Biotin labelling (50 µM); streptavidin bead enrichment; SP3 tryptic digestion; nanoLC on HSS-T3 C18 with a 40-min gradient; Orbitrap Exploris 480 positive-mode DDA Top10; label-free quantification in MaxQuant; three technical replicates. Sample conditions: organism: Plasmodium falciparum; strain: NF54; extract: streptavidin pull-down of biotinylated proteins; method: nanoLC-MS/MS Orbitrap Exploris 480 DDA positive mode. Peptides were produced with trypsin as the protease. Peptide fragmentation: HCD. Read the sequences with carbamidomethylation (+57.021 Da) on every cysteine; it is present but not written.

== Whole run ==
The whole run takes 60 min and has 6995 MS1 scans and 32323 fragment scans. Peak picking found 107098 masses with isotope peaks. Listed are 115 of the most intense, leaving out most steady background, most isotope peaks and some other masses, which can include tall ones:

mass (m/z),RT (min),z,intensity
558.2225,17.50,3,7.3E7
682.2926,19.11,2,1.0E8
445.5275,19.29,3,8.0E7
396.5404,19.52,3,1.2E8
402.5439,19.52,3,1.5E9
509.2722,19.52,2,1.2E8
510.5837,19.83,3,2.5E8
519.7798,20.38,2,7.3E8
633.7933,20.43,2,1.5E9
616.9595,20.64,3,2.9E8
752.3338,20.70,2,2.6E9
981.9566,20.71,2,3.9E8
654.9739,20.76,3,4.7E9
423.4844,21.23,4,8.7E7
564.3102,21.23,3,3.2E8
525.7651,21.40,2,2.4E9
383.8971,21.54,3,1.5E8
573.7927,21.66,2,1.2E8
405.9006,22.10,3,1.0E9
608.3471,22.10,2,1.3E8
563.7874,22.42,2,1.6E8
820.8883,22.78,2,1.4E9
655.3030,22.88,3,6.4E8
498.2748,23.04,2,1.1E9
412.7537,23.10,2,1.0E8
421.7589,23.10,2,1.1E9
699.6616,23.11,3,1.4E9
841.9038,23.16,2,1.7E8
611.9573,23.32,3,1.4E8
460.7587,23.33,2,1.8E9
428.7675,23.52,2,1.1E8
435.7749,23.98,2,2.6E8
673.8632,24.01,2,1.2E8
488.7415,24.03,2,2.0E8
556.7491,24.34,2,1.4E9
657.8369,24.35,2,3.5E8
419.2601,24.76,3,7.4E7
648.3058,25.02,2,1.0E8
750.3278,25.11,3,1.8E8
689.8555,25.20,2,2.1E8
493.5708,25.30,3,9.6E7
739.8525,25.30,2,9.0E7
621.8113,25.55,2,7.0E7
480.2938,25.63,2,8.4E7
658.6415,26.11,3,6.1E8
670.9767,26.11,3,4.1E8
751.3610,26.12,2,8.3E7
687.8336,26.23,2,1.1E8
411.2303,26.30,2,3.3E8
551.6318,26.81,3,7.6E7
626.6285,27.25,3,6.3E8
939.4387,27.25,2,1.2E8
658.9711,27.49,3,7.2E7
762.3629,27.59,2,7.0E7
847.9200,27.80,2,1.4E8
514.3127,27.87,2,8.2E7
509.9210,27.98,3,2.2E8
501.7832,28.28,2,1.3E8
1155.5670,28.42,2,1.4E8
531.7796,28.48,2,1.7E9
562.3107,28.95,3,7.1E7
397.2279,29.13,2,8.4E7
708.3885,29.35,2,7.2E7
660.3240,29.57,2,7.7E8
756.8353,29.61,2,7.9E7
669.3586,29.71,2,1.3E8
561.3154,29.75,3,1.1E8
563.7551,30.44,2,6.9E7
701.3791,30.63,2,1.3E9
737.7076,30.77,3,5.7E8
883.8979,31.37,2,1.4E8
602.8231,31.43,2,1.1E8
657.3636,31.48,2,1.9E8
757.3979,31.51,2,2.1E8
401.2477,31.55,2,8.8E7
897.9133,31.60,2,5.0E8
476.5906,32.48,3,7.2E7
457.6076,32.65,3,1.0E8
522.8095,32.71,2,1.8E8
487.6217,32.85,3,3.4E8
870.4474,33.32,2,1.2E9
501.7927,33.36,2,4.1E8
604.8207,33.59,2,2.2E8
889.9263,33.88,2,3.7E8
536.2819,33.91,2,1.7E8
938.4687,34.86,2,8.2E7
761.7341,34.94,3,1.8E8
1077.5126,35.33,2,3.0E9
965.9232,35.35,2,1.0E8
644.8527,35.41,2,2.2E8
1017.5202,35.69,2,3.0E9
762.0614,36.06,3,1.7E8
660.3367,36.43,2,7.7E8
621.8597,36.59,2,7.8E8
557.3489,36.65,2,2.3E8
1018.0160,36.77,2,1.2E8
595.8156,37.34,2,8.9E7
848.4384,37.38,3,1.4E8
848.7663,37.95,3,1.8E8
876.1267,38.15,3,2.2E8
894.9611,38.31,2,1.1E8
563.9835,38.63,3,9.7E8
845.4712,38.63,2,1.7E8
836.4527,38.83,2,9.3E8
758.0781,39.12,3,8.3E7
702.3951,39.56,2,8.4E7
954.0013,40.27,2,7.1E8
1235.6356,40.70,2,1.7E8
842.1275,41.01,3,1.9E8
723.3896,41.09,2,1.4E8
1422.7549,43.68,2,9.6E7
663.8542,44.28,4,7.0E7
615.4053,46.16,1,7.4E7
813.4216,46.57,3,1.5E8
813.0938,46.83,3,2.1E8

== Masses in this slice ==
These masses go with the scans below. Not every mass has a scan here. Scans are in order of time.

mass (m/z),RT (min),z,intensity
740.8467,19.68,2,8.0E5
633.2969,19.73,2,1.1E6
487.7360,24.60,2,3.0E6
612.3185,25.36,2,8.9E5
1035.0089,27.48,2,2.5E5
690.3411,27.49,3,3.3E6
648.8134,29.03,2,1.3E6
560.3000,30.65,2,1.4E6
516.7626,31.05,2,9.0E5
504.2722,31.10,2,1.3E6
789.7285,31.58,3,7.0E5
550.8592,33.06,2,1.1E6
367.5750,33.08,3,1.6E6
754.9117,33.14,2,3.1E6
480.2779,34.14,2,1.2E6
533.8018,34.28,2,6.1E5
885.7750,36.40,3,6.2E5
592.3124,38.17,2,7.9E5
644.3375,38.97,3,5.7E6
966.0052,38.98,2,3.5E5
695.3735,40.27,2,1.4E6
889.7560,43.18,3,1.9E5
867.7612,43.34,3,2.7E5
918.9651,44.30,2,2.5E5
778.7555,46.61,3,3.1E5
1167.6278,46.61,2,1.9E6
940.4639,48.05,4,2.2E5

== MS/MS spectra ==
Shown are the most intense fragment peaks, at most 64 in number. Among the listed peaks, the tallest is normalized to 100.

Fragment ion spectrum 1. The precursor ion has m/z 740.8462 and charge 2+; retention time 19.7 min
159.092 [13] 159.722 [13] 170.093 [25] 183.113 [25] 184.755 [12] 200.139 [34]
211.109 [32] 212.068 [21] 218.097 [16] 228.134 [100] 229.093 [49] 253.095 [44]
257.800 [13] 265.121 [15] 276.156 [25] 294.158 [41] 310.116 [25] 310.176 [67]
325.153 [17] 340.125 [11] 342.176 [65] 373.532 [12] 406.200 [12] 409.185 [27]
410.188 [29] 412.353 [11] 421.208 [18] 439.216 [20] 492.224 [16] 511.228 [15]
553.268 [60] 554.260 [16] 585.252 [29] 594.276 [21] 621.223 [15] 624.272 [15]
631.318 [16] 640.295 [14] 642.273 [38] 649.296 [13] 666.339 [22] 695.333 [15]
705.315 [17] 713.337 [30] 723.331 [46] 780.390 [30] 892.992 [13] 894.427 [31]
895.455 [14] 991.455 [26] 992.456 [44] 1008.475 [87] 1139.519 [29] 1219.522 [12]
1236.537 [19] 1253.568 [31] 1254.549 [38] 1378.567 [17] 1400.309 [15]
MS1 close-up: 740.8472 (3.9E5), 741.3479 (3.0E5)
Potential peptides:
1. LNNMNNNINEYK (0.99)
Annotation:
  310.176 y2
  439.216 y3
  553.268 y4
  666.339 y5
  780.390 y6
  894.427 y7
  1008.475 y8
  1139.519 y9
  1253.568 y10
  228.134 b2
  342.176 b3
  421.208 y3-H2O
  991.455 y8-NH3
  1236.537 y10-NH3
  211.109 b2-NH3
  325.153 b3-NH3
  200.139 a2
  229.093 internal NN

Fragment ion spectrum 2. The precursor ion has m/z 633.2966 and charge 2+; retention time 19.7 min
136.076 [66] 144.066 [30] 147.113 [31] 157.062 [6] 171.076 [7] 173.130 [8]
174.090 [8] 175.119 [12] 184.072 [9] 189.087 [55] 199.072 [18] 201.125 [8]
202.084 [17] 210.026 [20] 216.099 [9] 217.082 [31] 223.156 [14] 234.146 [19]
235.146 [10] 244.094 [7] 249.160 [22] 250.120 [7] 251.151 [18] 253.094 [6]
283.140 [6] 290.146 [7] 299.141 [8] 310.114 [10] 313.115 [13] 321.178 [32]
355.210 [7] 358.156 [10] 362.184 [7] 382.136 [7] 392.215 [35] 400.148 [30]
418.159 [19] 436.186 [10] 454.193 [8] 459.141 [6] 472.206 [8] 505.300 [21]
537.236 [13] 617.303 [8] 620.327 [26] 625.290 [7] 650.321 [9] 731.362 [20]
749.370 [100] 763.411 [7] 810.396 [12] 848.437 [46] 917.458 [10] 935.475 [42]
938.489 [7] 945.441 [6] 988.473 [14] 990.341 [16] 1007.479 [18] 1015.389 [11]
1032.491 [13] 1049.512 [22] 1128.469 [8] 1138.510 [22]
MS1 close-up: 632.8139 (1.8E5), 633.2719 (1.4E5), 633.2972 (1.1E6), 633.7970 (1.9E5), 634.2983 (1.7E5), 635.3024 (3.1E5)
Potential peptides:
1. DTNSVEDIASSK (0.99)
Annotation:
  147.113 y1
  234.146 y2
  321.178 y3
  392.215 y4
  505.300 y5
  620.327 y6
  749.370 y7
  848.437 y8
  935.475 y9
  1049.512 y10
  217.082 b2
  418.159 b4
  731.362 y7-H2O
  917.458 y9-H2O
  1032.491 y10-NH3
  199.072 b2-H2O
  313.115 b3-H2O
  400.148 b4-H2O
  189.087 a2
  174.090 internal NS-CO
  184.072 internal NS-H2O
  202.084 internal NS
  216.099 internal TN

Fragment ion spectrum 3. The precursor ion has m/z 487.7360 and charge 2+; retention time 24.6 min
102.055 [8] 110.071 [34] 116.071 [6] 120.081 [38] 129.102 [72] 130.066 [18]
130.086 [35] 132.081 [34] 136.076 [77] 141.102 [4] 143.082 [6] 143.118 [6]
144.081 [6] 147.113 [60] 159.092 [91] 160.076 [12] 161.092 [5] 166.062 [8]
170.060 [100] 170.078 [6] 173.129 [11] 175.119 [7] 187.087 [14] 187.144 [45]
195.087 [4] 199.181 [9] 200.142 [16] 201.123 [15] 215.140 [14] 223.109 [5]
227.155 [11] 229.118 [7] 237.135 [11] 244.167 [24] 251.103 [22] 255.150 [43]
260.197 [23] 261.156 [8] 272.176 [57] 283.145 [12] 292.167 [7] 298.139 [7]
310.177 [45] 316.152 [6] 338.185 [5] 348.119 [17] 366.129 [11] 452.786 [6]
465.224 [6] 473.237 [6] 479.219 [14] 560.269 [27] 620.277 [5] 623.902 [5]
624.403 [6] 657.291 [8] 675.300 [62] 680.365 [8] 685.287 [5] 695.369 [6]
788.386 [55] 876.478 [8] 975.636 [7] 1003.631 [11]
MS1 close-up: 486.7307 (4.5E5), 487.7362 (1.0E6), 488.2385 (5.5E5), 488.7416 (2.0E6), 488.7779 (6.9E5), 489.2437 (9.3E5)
Potential peptides:
1. WIDSYYK (0.99)
Annotation:
  147.113 y1
  310.177 y2
  473.237 y3
  560.269 y4
  675.300 y5
  788.386 y6
  129.102 y1-H2O
  130.086 y1-NH3
  292.167 y2-H2O
  657.291 y5-H2O
  272.176 a2
  479.219 precursor-NH3^2
  201.123 internal ID-CO
  223.109 internal SY-CO
  229.118 internal ID
  251.103 internal SY
  298.139 internal IDS-H2O
  316.152 internal IDS
  348.119 internal DSY-H2O
  366.129 internal DSY
  136.076 immonium Y
  159.092 immonium W

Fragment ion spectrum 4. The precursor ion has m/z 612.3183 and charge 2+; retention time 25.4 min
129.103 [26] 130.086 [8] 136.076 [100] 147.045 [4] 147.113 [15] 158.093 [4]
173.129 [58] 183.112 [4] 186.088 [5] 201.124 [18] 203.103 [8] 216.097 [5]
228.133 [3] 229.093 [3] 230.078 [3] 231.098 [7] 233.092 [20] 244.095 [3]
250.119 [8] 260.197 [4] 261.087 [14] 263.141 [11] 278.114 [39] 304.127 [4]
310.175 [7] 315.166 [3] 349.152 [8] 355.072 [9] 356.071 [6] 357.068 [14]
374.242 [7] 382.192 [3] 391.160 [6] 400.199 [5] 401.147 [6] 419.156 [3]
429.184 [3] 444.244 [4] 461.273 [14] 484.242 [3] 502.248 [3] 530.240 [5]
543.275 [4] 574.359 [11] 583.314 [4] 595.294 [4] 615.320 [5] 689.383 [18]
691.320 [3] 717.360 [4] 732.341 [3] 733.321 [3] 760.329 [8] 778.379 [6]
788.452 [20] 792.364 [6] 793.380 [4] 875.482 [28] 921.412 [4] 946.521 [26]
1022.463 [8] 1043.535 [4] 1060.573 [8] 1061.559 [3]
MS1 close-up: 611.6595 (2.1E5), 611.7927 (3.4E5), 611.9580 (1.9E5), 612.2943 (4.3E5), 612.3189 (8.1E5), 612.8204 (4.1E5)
Potential peptides:
1. YNASVDISNLK (0.99)
Annotation:
  147.113 y1
  260.197 y2
  374.242 y3
  461.273 y4
  574.359 y5
  689.383 y6
  788.452 y7
  875.482 y8
  946.521 y9
  1060.573 y10
  278.114 b2
  349.152 b3
  129.103 y1-H2O
  130.086 y1-NH3
  444.244 y4-NH3
  1043.535 y10-NH3
  261.087 b2-NH3
  419.156 b4-NH3
  250.119 a2
  158.093 internal NA-CO
  173.129 internal IS-CO
  183.112 internal IS-H2O
  186.088 internal NA
  201.124 internal IS
  228.133 internal NL
  315.166 internal ISN
  136.076 immonium Y

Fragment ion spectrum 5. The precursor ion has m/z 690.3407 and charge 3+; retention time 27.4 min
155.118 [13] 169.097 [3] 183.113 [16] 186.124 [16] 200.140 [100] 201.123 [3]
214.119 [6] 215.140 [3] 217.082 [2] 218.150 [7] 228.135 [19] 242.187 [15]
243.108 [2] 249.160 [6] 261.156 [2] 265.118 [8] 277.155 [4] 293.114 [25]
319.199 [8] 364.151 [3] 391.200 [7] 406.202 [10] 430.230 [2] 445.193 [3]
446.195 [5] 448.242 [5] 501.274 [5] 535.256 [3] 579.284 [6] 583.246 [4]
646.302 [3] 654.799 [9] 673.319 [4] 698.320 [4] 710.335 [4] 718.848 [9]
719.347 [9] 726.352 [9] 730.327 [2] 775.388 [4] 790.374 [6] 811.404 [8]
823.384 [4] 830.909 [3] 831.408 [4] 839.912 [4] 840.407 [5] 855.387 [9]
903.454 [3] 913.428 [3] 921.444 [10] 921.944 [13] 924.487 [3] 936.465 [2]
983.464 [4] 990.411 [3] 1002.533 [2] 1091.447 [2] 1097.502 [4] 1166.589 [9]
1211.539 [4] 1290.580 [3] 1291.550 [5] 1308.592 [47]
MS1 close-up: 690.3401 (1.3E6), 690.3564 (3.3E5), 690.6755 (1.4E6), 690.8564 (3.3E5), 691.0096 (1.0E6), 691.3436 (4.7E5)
Potential peptides:
1. NLYELKPNNQEFMETAK (0.99)
Annotation:
  218.150 y2
  319.199 y3
  448.242 y4
  579.284 y5
  726.352 y6
  855.387 y7
  983.464 y8
  1097.502 y9
  1211.539 y10
  1308.592 y11
  654.799 y11^2
  718.848 y12^2
  775.388 y13^2
  839.912 y14^2
  921.444 y15^2
  228.135 b2
  391.200 b3
  201.123 y2-NH3
  430.230 y4-H2O
  1290.580 y11-H2O
  710.335 y12-NH3^2
  830.909 y14-H2O^2
  831.408 y14-NH3^2
  200.140 a2
  242.187 internal LK
  243.108 internal NQ
  249.160 internal LY-CO
  265.118 internal YE-CO
  277.155 internal LY
  293.114 internal YE
  406.202 internal LYE
  583.246 internal PNNQE
  719.347 y12^2 iso1
  840.407 y14^2 iso1
  921.944 y15^2 iso1

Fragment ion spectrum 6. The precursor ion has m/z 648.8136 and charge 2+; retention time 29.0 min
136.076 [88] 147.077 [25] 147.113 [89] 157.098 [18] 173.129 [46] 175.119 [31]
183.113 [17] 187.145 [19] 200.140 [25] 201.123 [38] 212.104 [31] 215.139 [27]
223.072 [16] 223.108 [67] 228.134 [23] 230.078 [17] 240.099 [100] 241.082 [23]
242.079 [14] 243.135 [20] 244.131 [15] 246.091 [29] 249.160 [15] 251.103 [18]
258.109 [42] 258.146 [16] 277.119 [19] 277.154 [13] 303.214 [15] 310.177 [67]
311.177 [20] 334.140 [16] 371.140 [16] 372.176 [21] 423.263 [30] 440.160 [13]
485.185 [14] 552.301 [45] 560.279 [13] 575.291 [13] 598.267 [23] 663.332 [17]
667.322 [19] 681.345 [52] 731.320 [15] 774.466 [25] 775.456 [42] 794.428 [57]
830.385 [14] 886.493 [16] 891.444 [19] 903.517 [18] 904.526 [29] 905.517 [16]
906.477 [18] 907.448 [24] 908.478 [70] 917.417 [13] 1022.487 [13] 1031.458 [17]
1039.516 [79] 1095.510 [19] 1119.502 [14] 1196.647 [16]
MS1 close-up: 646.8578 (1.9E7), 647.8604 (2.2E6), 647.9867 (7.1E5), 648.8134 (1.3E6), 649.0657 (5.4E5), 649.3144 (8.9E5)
Potential peptides:
1. EQMNLEELYK (0.99)
Annotation:
  147.113 y1
  310.177 y2
  423.263 y3
  552.301 y4
  681.345 y5
  794.428 y6
  908.478 y7
  1039.516 y8
  258.109 b2
  663.332 y5-H2O
  891.444 y7-NH3
  1022.487 y8-NH3
  575.291 y9-H2O^2
  240.099 b2-H2O
  241.082 b2-NH3
  371.140 b3-H2O
  485.185 b4-H2O
  598.267 b5-H2O
  200.140 internal NL-CO
  215.139 internal LE-CO
  228.134 internal NL
  243.135 internal LE
  246.091 internal MN
  249.160 internal LY-CO
  277.154 internal LY
  372.176 internal LEE
  136.076 immonium Y

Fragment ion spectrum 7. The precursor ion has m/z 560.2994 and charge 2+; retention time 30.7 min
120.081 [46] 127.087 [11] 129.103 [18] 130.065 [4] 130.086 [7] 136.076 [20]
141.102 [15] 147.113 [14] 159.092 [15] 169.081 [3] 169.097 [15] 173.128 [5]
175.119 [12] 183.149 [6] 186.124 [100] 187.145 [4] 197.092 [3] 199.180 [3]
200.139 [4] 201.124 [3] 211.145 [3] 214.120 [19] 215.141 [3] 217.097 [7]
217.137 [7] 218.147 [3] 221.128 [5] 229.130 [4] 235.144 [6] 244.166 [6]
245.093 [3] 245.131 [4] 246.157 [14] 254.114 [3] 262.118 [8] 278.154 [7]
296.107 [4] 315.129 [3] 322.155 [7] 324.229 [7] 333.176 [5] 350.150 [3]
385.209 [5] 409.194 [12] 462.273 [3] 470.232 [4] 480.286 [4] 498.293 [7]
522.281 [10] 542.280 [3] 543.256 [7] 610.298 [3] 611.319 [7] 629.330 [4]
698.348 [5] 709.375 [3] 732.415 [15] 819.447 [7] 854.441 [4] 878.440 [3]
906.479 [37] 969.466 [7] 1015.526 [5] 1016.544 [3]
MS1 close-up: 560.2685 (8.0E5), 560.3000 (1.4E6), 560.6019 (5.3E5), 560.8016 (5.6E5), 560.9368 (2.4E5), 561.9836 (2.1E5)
Potential peptides:
1. NVSSPILMMK (0.99)
Annotation:
  147.113 y1
  278.154 y2
  409.194 y3
  522.281 y4
  732.415 y6
  819.447 y7
  906.479 y8
  214.120 b2
  129.103 y1-H2O
  130.086 y1-NH3
  197.092 b2-NH3
  186.124 a2
  324.229 internal PIL
  385.209 internal SSPI

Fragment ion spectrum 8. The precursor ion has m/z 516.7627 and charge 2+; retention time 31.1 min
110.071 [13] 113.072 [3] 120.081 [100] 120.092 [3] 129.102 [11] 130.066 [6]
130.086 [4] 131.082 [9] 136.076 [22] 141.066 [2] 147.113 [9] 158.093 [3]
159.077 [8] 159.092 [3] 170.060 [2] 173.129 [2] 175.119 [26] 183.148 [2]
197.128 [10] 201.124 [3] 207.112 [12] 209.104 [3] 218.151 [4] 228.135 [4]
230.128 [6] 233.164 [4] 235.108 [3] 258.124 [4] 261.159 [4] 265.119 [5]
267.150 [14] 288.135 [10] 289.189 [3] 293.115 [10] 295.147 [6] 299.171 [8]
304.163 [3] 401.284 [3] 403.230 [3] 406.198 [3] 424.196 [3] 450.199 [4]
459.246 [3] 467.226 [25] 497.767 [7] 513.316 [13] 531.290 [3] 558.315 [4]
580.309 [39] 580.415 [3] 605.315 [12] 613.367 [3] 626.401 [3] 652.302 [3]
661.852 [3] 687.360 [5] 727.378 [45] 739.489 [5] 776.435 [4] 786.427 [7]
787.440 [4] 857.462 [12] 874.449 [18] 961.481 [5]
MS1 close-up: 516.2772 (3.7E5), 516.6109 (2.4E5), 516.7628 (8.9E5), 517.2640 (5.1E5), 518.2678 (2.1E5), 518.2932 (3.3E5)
Potential peptides:
1. ASFFLYER (0.99)
Annotation:
  175.119 y1
  304.163 y2
  467.226 y3
  580.309 y4
  727.378 y5
  874.449 y6
  961.481 y7
  159.077 b2
  158.093 y1-NH3
  450.199 y3-NH3
  141.066 b2-H2O
  288.135 b3-H2O
  131.082 a2
  207.112 internal SF-CO
  233.164 internal FL-CO
  235.108 internal SF
  261.159 internal FL
  265.119 internal YE-CO
  267.150 internal FF-CO
  293.115 internal YE
  295.147 internal FF
  406.198 internal LYE
  120.081 immonium F
  136.076 immonium Y

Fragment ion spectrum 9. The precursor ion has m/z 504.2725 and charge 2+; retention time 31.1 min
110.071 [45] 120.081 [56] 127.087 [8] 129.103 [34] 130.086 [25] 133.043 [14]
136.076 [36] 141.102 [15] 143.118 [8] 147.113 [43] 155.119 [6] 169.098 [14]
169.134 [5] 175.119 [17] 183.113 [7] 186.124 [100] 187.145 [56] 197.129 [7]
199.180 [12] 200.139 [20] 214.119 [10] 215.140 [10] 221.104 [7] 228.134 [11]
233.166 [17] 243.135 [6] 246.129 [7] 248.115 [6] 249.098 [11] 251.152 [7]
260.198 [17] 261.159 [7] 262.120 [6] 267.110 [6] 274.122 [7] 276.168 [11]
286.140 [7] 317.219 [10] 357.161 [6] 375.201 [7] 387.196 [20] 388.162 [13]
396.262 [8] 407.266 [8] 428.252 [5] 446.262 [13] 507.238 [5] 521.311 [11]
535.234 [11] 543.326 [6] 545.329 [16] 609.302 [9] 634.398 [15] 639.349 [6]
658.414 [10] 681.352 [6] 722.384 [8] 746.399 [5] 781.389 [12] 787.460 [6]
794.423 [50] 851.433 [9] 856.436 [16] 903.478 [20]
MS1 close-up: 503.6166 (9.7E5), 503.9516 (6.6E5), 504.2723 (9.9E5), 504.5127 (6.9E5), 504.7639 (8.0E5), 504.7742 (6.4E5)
Potential peptides:
1. NVCINFLK (0.99)
Annotation:
  147.113 y1
  260.198 y2
  407.266 y3
  521.311 y4
  261.159 y4^2
  634.398 y5
  794.423 y6
  214.119 b2
  129.103 y1-H2O
  130.086 y1-NH3
  186.124 a2
  375.201 internal INF
  535.234 internal CINF
  120.081 immonium F
  133.043 immonium C(cam)
Another precursor seems to contribute: TLQHELEIVEGIK, 3+, precursor 503.62. Ions: b2 215.140, y3 317.219, y4 446.262, y5 545.329, b5 609.302, y6 658.414, b6 722.384, y7 787.460, b7 851.433

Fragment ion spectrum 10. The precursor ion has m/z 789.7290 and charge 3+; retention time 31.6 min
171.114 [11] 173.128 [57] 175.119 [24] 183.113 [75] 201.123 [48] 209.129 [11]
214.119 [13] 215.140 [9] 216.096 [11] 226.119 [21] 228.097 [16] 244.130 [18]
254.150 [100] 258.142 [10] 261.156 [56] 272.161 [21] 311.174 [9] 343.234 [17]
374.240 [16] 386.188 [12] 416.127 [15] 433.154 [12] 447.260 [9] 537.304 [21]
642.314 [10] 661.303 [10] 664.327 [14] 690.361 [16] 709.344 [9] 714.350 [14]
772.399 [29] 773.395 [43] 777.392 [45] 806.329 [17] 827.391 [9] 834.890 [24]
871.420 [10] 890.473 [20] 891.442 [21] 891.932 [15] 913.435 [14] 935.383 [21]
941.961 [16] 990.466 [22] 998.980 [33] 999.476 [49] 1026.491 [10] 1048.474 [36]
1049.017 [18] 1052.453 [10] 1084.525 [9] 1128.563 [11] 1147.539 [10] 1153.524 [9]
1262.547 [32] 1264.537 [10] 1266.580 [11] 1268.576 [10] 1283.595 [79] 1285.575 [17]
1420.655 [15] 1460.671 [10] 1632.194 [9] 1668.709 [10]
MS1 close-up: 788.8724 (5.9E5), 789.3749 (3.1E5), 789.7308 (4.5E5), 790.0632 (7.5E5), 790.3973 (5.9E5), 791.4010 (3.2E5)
Potential peptides:
1. LSAVNTITFHPCISSSDYINK (0.99)
Annotation:
  261.156 y2
  374.240 y3
  537.304 y4
  913.435 y8
  1283.595 y11
  1420.655 y12
  834.890 y14^2
  891.442 y15^2
  941.961 y16^2
  998.980 y17^2
  201.123 b2
  272.161 b3
  244.130 y2-NH3
  1266.580 y11-NH3
  990.466 y17-NH3^2
  183.113 b2-H2O
  254.150 b3-H2O
  173.128 a2
  171.114 internal AV
  214.119 internal VN
  215.140 internal TI
  216.096 internal NT
  999.476 y17^2 iso1

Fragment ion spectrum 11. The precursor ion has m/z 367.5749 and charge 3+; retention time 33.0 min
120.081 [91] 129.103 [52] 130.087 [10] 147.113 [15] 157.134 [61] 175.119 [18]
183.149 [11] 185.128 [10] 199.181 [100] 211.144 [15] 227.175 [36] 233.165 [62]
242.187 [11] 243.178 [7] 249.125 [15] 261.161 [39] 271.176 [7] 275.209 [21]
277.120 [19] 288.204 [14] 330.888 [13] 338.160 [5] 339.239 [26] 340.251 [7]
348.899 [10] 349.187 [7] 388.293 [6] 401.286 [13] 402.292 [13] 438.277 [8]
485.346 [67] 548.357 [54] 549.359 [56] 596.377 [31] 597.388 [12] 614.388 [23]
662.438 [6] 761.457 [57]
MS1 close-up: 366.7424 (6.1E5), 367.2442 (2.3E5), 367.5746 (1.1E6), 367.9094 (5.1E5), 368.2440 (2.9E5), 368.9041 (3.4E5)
Potential peptides:
1. LLLFEPLKK (0.99)
Annotation:
  147.113 y1
  275.209 y2
  388.293 y3
  485.346 y4
  243.178 y4^2
  614.388 y5
  761.457 y6
  227.175 b2
  129.103 y1-H2O
  130.087 y1-NH3
  596.377 y5-H2O
  199.181 a2
  183.149 internal PL-CO
  211.144 internal PL
  233.165 internal LF-CO
  242.187 internal LK
  249.125 internal FE-CO
  261.161 internal LF
  277.120 internal FE
  339.239 internal PLK
  120.081 immonium F

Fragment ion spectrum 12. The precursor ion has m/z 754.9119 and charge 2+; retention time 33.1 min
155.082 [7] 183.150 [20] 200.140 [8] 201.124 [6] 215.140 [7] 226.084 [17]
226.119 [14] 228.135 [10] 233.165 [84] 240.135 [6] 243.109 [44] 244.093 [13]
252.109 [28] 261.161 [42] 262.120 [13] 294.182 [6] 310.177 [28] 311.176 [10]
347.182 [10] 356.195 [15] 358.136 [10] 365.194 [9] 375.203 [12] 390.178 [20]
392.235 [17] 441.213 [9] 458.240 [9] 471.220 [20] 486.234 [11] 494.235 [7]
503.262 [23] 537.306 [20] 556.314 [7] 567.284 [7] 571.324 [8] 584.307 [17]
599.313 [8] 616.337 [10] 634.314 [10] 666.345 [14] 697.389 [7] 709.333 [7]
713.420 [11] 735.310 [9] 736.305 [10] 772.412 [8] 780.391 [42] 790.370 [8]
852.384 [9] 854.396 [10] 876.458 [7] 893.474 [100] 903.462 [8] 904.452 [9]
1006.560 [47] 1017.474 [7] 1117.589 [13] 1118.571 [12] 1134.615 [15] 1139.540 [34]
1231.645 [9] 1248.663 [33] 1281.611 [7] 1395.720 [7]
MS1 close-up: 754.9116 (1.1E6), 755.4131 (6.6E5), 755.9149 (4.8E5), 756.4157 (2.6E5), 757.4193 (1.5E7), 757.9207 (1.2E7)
Potential peptides:
1. IFNQILNENIYK (0.99)
Annotation:
  310.177 y2
  537.306 y4
  666.345 y5
  780.391 y6
  893.474 y7
  1006.560 y8
  1134.615 y9
  1248.663 y10
  1395.720 y11
  261.161 b2
  375.203 b3
  503.262 b4
  876.458 y7-NH3
  1117.589 y9-NH3
  1231.645 y10-NH3
  486.234 b4-NH3
  599.313 b5-NH3
  233.165 a2
  200.140 internal LN-CO
  226.084 internal NE-H2O
  228.135 internal LN
  243.109 internal NQ
  244.093 internal NE
  262.120 internal FN
  356.195 internal NQI
  358.136 internal NEN
  390.178 internal FNQ
  471.220 internal LNEN

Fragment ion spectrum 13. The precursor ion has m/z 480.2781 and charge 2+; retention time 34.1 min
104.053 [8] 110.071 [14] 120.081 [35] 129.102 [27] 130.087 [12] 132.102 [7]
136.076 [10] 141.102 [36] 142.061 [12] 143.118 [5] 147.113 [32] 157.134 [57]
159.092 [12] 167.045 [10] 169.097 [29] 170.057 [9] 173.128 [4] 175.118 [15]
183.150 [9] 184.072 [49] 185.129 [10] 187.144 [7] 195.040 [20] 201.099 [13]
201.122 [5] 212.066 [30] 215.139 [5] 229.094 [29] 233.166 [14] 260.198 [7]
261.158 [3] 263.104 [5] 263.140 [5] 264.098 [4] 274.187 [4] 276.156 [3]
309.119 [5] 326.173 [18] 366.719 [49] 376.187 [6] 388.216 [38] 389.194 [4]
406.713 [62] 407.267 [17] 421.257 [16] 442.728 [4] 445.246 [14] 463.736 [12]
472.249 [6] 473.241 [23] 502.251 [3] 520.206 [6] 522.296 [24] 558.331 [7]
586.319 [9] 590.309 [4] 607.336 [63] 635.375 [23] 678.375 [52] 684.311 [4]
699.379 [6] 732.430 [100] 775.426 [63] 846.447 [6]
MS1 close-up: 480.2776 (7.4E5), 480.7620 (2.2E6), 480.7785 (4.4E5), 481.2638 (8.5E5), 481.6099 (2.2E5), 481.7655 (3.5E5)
Potential peptides:
1. AIPAWFVR (0.99)
Annotation:
  175.118 y1
  274.187 y2
  421.257 y3
  607.336 y4
  678.375 y5
  775.426 y6
  388.216 y6^2
  185.129 b2
  590.309 y4-NH3
  157.134 a2
  120.081 immonium F
  159.092 immonium W
Another precursor seems to contribute: NNPLDFLK, 2+, precursor 480.76. Ions: y1 147.113, b2 229.094, y2 260.198, y3 407.267, y4 522.296, y5 635.375, y6 732.430

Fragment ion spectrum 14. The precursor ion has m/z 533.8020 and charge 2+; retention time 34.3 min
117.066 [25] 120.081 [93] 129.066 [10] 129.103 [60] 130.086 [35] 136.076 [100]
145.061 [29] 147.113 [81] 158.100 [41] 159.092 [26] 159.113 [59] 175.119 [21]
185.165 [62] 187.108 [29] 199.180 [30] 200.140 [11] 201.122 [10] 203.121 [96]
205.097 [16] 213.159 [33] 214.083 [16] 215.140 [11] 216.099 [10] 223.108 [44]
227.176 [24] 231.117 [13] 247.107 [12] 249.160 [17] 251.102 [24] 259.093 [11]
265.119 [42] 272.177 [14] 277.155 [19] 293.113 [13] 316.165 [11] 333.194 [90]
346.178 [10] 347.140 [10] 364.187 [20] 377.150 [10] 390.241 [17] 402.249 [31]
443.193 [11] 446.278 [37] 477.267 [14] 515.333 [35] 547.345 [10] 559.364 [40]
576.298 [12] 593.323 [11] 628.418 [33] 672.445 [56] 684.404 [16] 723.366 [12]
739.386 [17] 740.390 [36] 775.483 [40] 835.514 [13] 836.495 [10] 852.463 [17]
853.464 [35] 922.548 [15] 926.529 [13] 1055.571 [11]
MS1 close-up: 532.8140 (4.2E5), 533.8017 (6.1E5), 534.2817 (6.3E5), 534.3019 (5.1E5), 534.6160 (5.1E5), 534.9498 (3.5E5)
Potential peptides:
1. GSSYLIIWK (0.99)
Annotation:
  147.113 y1
  333.194 y2
  446.278 y3
  559.364 y4
  672.445 y5
  835.514 y6
  922.548 y7
  145.061 b2
  129.103 y1-H2O
  130.086 y1-NH3
  316.165 y2-NH3
  214.083 b3-H2O
  377.150 b4-H2O
  117.066 a2
  346.178 internal SYL-H2O
  364.187 internal SYL
  390.241 internal YLI
  136.076 immonium Y
  159.092 immonium W

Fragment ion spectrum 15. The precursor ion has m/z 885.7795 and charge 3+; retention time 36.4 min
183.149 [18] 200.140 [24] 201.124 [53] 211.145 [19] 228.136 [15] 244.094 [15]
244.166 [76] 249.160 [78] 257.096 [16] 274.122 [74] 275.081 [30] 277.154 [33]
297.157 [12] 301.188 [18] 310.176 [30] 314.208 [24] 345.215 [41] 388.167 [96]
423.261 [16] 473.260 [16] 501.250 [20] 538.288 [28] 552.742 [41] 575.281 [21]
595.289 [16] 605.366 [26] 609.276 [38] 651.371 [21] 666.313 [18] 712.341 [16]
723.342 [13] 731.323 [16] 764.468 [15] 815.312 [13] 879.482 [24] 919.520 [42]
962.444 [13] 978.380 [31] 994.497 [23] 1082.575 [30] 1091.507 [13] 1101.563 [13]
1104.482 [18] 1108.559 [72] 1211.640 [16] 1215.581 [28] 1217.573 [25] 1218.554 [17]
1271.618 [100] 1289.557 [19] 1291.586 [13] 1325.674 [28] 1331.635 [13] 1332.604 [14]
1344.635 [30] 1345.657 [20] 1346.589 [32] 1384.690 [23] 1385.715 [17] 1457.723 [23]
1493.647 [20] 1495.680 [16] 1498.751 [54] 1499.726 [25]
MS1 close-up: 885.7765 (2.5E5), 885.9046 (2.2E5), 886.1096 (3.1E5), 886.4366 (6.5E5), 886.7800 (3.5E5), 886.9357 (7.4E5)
Potential peptides:
1. IPSYNIHYDNINEYSNIFLTPK (0.99)
Annotation:
  244.166 y2
  345.215 y3
  605.366 y5
  919.520 y8
  1082.575 y9
  1211.640 y10
  1325.674 y11
  1271.618 y21^2
  211.145 b2
  575.281 b5
  1217.573 b10
  609.276 b10^2
  183.149 a2
  712.341 internal PSYNIH
Another precursor seems to contribute: ICNLYNDDLLDIYK, 2+, precursor 886.43. Ions: b2 274.122, y2 310.176, b3 388.167, y3 423.261, b4 501.250, y4 538.288, y5 651.371, y7 879.482, y9 1108.559, y12 1498.751

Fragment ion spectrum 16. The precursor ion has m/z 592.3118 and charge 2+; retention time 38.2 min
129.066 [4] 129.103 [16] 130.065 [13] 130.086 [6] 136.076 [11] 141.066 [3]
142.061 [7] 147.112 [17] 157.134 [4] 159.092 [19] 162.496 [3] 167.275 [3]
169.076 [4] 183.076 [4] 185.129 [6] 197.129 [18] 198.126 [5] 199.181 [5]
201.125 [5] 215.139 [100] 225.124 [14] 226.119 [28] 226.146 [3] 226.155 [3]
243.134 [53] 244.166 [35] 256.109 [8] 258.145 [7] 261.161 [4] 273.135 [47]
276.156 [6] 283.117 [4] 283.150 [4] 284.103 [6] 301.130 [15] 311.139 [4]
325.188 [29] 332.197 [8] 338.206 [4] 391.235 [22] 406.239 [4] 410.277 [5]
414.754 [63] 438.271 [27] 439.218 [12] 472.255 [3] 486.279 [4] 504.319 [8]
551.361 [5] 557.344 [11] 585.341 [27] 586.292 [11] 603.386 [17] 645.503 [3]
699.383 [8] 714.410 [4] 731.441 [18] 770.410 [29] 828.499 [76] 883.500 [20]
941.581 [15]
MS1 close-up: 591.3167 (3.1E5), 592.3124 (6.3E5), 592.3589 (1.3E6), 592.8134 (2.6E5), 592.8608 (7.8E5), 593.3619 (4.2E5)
Potential peptides:
1. NWIAIFYEK (0.99)
Annotation:
  147.112 y1
  276.156 y2
  439.218 y3
  586.292 y4
  699.383 y5
  770.410 y6
  883.500 y7
  301.130 b2
  129.103 y1-H2O
  130.086 y1-NH3
  258.145 y2-H2O
  283.117 b2-H2O
  284.103 b2-NH3
  273.135 a2
  332.197 internal AIF
  136.076 immonium Y
  159.092 immonium W
Another precursor seems to contribute: EILPQVLFPK, 2+, precursor 592.36. Ions: b2 243.134, y2 244.166, y3 391.235, y4 504.319, y5 603.386, y6 731.441, y7 828.499, y8 941.581

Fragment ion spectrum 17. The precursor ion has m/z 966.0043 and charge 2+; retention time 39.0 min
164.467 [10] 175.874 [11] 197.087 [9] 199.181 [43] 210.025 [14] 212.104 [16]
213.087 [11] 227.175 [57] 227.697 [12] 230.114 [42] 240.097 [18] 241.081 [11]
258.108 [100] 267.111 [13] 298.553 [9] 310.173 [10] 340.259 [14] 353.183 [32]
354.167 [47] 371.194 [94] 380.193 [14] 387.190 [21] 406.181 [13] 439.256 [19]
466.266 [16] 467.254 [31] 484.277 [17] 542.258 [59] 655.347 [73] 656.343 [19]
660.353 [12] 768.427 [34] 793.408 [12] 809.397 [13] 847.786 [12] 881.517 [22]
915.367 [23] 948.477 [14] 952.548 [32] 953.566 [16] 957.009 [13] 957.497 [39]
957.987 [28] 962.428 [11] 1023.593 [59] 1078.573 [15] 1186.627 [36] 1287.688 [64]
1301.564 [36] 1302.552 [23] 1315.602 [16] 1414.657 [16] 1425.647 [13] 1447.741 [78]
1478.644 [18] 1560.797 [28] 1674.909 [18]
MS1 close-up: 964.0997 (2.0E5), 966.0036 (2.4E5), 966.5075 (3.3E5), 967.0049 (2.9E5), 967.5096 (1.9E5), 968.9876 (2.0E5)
Potential peptides:
1. QELLCTYAALILHEEK (0.99)
Annotation:
  542.258 y4
  655.347 y5
  768.427 y6
  881.517 y7
  952.548 y8
  1023.593 y9
  1186.627 y10
  1287.688 y11
  1447.741 y12
  1560.797 y13
  258.108 b2
  371.194 b3
  484.277 b4
  387.190 y3-H2O
  240.097 b2-H2O
  241.081 b2-NH3
  353.183 b3-H2O
  354.167 b3-NH3
  466.266 b4-H2O
  467.254 b4-NH3
  962.428 b8-NH3
  230.114 a2
  957.009 precursor-H2O^2
  957.497 precursor-NH3^2
  199.181 internal LL-CO
  227.175 internal LL
  267.111 internal HE
  340.259 internal LIL
  380.193 internal LHE

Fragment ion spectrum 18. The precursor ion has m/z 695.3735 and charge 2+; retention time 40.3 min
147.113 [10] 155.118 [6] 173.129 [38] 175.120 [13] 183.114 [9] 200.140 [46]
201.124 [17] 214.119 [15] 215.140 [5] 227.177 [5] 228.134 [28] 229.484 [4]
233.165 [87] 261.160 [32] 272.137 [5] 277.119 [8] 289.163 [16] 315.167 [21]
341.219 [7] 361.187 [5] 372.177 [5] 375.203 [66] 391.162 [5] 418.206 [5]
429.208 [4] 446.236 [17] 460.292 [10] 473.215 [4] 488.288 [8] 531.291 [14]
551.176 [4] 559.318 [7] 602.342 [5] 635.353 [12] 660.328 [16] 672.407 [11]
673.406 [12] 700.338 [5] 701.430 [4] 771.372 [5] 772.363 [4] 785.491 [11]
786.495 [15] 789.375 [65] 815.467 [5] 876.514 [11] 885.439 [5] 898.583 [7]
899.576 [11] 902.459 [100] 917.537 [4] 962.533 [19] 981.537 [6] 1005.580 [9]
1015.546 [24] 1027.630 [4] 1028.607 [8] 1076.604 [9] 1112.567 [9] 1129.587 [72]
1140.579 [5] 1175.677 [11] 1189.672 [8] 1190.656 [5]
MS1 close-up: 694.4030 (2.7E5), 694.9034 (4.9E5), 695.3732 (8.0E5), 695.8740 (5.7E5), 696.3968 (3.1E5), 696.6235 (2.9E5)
Potential peptides:
1. FINIIEEIENR (0.99)
Annotation:
  175.120 y1
  289.163 y2
  418.206 y3
  531.291 y4
  660.328 y5
  789.375 y6
  902.459 y7
  1015.546 y8
  1129.587 y9
  261.160 b2
  375.203 b3
  488.288 b4
  272.137 y2-NH3
  771.372 y6-H2O
  885.439 y7-NH3
  1112.567 y9-NH3
  233.165 a2
  460.292 a4
  200.140 internal IN-CO
  227.177 internal II
  228.134 internal IN
  341.219 internal INI
  372.177 internal IEE

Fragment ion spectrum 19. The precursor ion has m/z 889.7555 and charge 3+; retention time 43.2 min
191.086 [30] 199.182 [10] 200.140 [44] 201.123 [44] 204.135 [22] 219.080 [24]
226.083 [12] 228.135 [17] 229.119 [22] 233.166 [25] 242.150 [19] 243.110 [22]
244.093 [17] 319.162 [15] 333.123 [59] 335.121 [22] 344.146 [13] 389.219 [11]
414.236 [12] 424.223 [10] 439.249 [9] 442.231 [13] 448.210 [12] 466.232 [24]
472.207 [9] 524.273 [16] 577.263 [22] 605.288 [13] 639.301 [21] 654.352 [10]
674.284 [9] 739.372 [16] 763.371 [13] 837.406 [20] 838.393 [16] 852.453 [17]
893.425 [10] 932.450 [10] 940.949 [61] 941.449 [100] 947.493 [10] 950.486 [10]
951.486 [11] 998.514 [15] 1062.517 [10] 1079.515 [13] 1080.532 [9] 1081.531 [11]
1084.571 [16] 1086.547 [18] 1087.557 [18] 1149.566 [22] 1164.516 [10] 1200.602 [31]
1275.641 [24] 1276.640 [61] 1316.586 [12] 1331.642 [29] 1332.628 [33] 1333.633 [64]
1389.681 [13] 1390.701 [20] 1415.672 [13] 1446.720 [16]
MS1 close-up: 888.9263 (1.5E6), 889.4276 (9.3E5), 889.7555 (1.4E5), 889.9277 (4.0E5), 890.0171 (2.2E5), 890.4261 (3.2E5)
Potential peptides:
1. DLDQMALPPCHILCQFYVFDGK (0.90)
Annotation:
  204.135 y2
  319.162 y3
  466.232 y4
  1389.681 y11
  940.949 y15^2
  229.119 b2
  344.146 b3
  472.207 b4
  674.284 b6
  201.123 a2
  941.449 y15^2 iso1

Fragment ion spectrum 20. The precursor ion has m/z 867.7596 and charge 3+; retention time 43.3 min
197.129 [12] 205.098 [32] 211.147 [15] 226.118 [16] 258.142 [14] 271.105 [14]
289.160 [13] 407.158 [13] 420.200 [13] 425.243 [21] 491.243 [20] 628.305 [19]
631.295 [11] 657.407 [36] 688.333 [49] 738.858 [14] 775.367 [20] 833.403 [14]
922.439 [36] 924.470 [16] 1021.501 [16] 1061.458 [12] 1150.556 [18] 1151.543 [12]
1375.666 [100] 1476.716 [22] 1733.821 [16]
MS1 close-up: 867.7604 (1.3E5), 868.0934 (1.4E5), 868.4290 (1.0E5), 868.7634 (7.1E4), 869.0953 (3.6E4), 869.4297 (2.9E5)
Potential peptides:
1. GFVSNSYLSGLTPQEVFFHAMGGR (0.99)
Annotation:
  289.160 y3
  420.200 y4
  491.243 y5
  628.305 y6
  775.367 y7
  922.439 y8
  1021.501 y9
  1150.556 y10
  1375.666 y12
  688.333 y12^2
  1476.716 y13
  738.858 y13^2
  1733.821 y16
  205.098 b2
  631.295 y11-NH3^2
  226.118 internal PQ

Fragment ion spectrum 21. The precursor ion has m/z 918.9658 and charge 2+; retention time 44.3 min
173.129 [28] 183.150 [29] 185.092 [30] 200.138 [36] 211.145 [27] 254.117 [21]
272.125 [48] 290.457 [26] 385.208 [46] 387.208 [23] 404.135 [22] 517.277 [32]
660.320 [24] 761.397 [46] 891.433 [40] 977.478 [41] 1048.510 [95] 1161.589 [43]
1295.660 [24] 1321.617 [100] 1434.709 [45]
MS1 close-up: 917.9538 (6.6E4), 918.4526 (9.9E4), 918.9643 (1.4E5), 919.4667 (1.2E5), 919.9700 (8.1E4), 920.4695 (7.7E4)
Potential peptides:
1. TTSILCLASEMLGNQAK (0.90)
Annotation:
  517.277 y5
  761.397 y7
  977.478 y9
  1048.510 y10
  1161.589 y11
  1321.617 y12
  1434.709 y13
  200.138 y2-H2O
  185.092 b2-H2O
  272.125 b3-H2O
  385.208 b4-H2O
  387.208 internal ILC

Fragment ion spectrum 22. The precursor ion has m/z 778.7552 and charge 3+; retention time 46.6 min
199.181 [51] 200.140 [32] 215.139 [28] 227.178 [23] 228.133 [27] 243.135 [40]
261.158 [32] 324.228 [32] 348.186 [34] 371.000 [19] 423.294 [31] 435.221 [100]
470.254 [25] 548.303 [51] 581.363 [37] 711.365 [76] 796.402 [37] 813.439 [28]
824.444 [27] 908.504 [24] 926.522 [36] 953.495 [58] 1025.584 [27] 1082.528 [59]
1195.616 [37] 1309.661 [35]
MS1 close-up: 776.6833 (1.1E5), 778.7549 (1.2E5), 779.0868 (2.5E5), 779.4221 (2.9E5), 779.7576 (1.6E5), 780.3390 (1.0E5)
Potential peptides:
1. IIENLETLVNLEELYLSSNK (0.99)
Annotation:
  261.158 y2
  348.186 y3
  435.221 y4
  548.303 y5
  711.365 y6
  824.444 y7
  953.495 y8
  1082.528 y9
  1195.616 y10
  1309.661 y11
  227.178 b2
  470.254 b4
  813.439 b7
  926.522 b8
  1025.584 b9
  796.402 b7-NH3
  908.504 b8-H2O
  199.181 a2
  200.140 internal NL-CO
  215.139 internal TL
  228.133 internal NL
  243.135 internal IE

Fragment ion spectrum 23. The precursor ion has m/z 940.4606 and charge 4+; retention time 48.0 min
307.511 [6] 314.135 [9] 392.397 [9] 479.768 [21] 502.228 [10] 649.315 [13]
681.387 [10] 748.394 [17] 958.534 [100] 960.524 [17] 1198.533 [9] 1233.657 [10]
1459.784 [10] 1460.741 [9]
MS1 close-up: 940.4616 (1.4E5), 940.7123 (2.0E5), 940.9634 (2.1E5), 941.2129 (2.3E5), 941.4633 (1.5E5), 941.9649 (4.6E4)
Potential peptides:
1. DVANLSGCHIMVMDEADKLLSPEFQPIVEELMK (0.60)
2. anything else (0.40)
Annotation:
  649.315 y5
  748.394 y6
  958.534 y8
  479.768 y8^2
  1233.657 y10
  1198.533 b11
  314.135 internal SPE
  502.228 internal PEFQ
  681.387 internal PIVEEL

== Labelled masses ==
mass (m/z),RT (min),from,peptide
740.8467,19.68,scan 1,LNNMNNNINEYK
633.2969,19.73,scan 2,DTNSVEDIASSK
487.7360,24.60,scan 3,WIDSYYK
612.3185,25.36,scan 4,YNASVDISNLK
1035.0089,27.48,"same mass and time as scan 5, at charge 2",NLYELKPNNQEFMETAK
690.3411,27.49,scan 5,NLYELKPNNQEFMETAK
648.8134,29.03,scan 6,EQMNLEELYK
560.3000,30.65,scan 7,NVSSPILMMK
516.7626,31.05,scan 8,ASFFLYER
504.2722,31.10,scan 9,NVCINFLK
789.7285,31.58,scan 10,LSAVNTITFHPCISSSDYINK
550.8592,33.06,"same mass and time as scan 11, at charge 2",LLLFEPLKK
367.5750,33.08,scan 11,LLLFEPLKK
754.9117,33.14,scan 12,IFNQILNENIYK
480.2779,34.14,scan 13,AIPAWFVR
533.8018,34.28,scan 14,GSSYLIIWK
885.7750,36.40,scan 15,IPSYNIHYDNINEYSNIFLTPK
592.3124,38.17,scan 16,NWIAIFYEK
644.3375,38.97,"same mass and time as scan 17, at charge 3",QELLCTYAALILHEEK
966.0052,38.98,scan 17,QELLCTYAALILHEEK
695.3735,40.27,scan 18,FINIIEEIENR
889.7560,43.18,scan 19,DLDQMALPPCHILCQFYVFDGK
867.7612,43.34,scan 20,GFVSNSYLSGLTPQEVFFHAMGGR
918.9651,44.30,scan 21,TTSILCLASEMLGNQAK
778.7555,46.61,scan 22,IIENLETLVNLEELYLSSNK
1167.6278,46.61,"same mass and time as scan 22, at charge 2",IIENLETLVNLEELYLSSNK
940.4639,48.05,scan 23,DVANLSGCHIMVMDEADKLLSPEFQPIVEELMK (uncertain)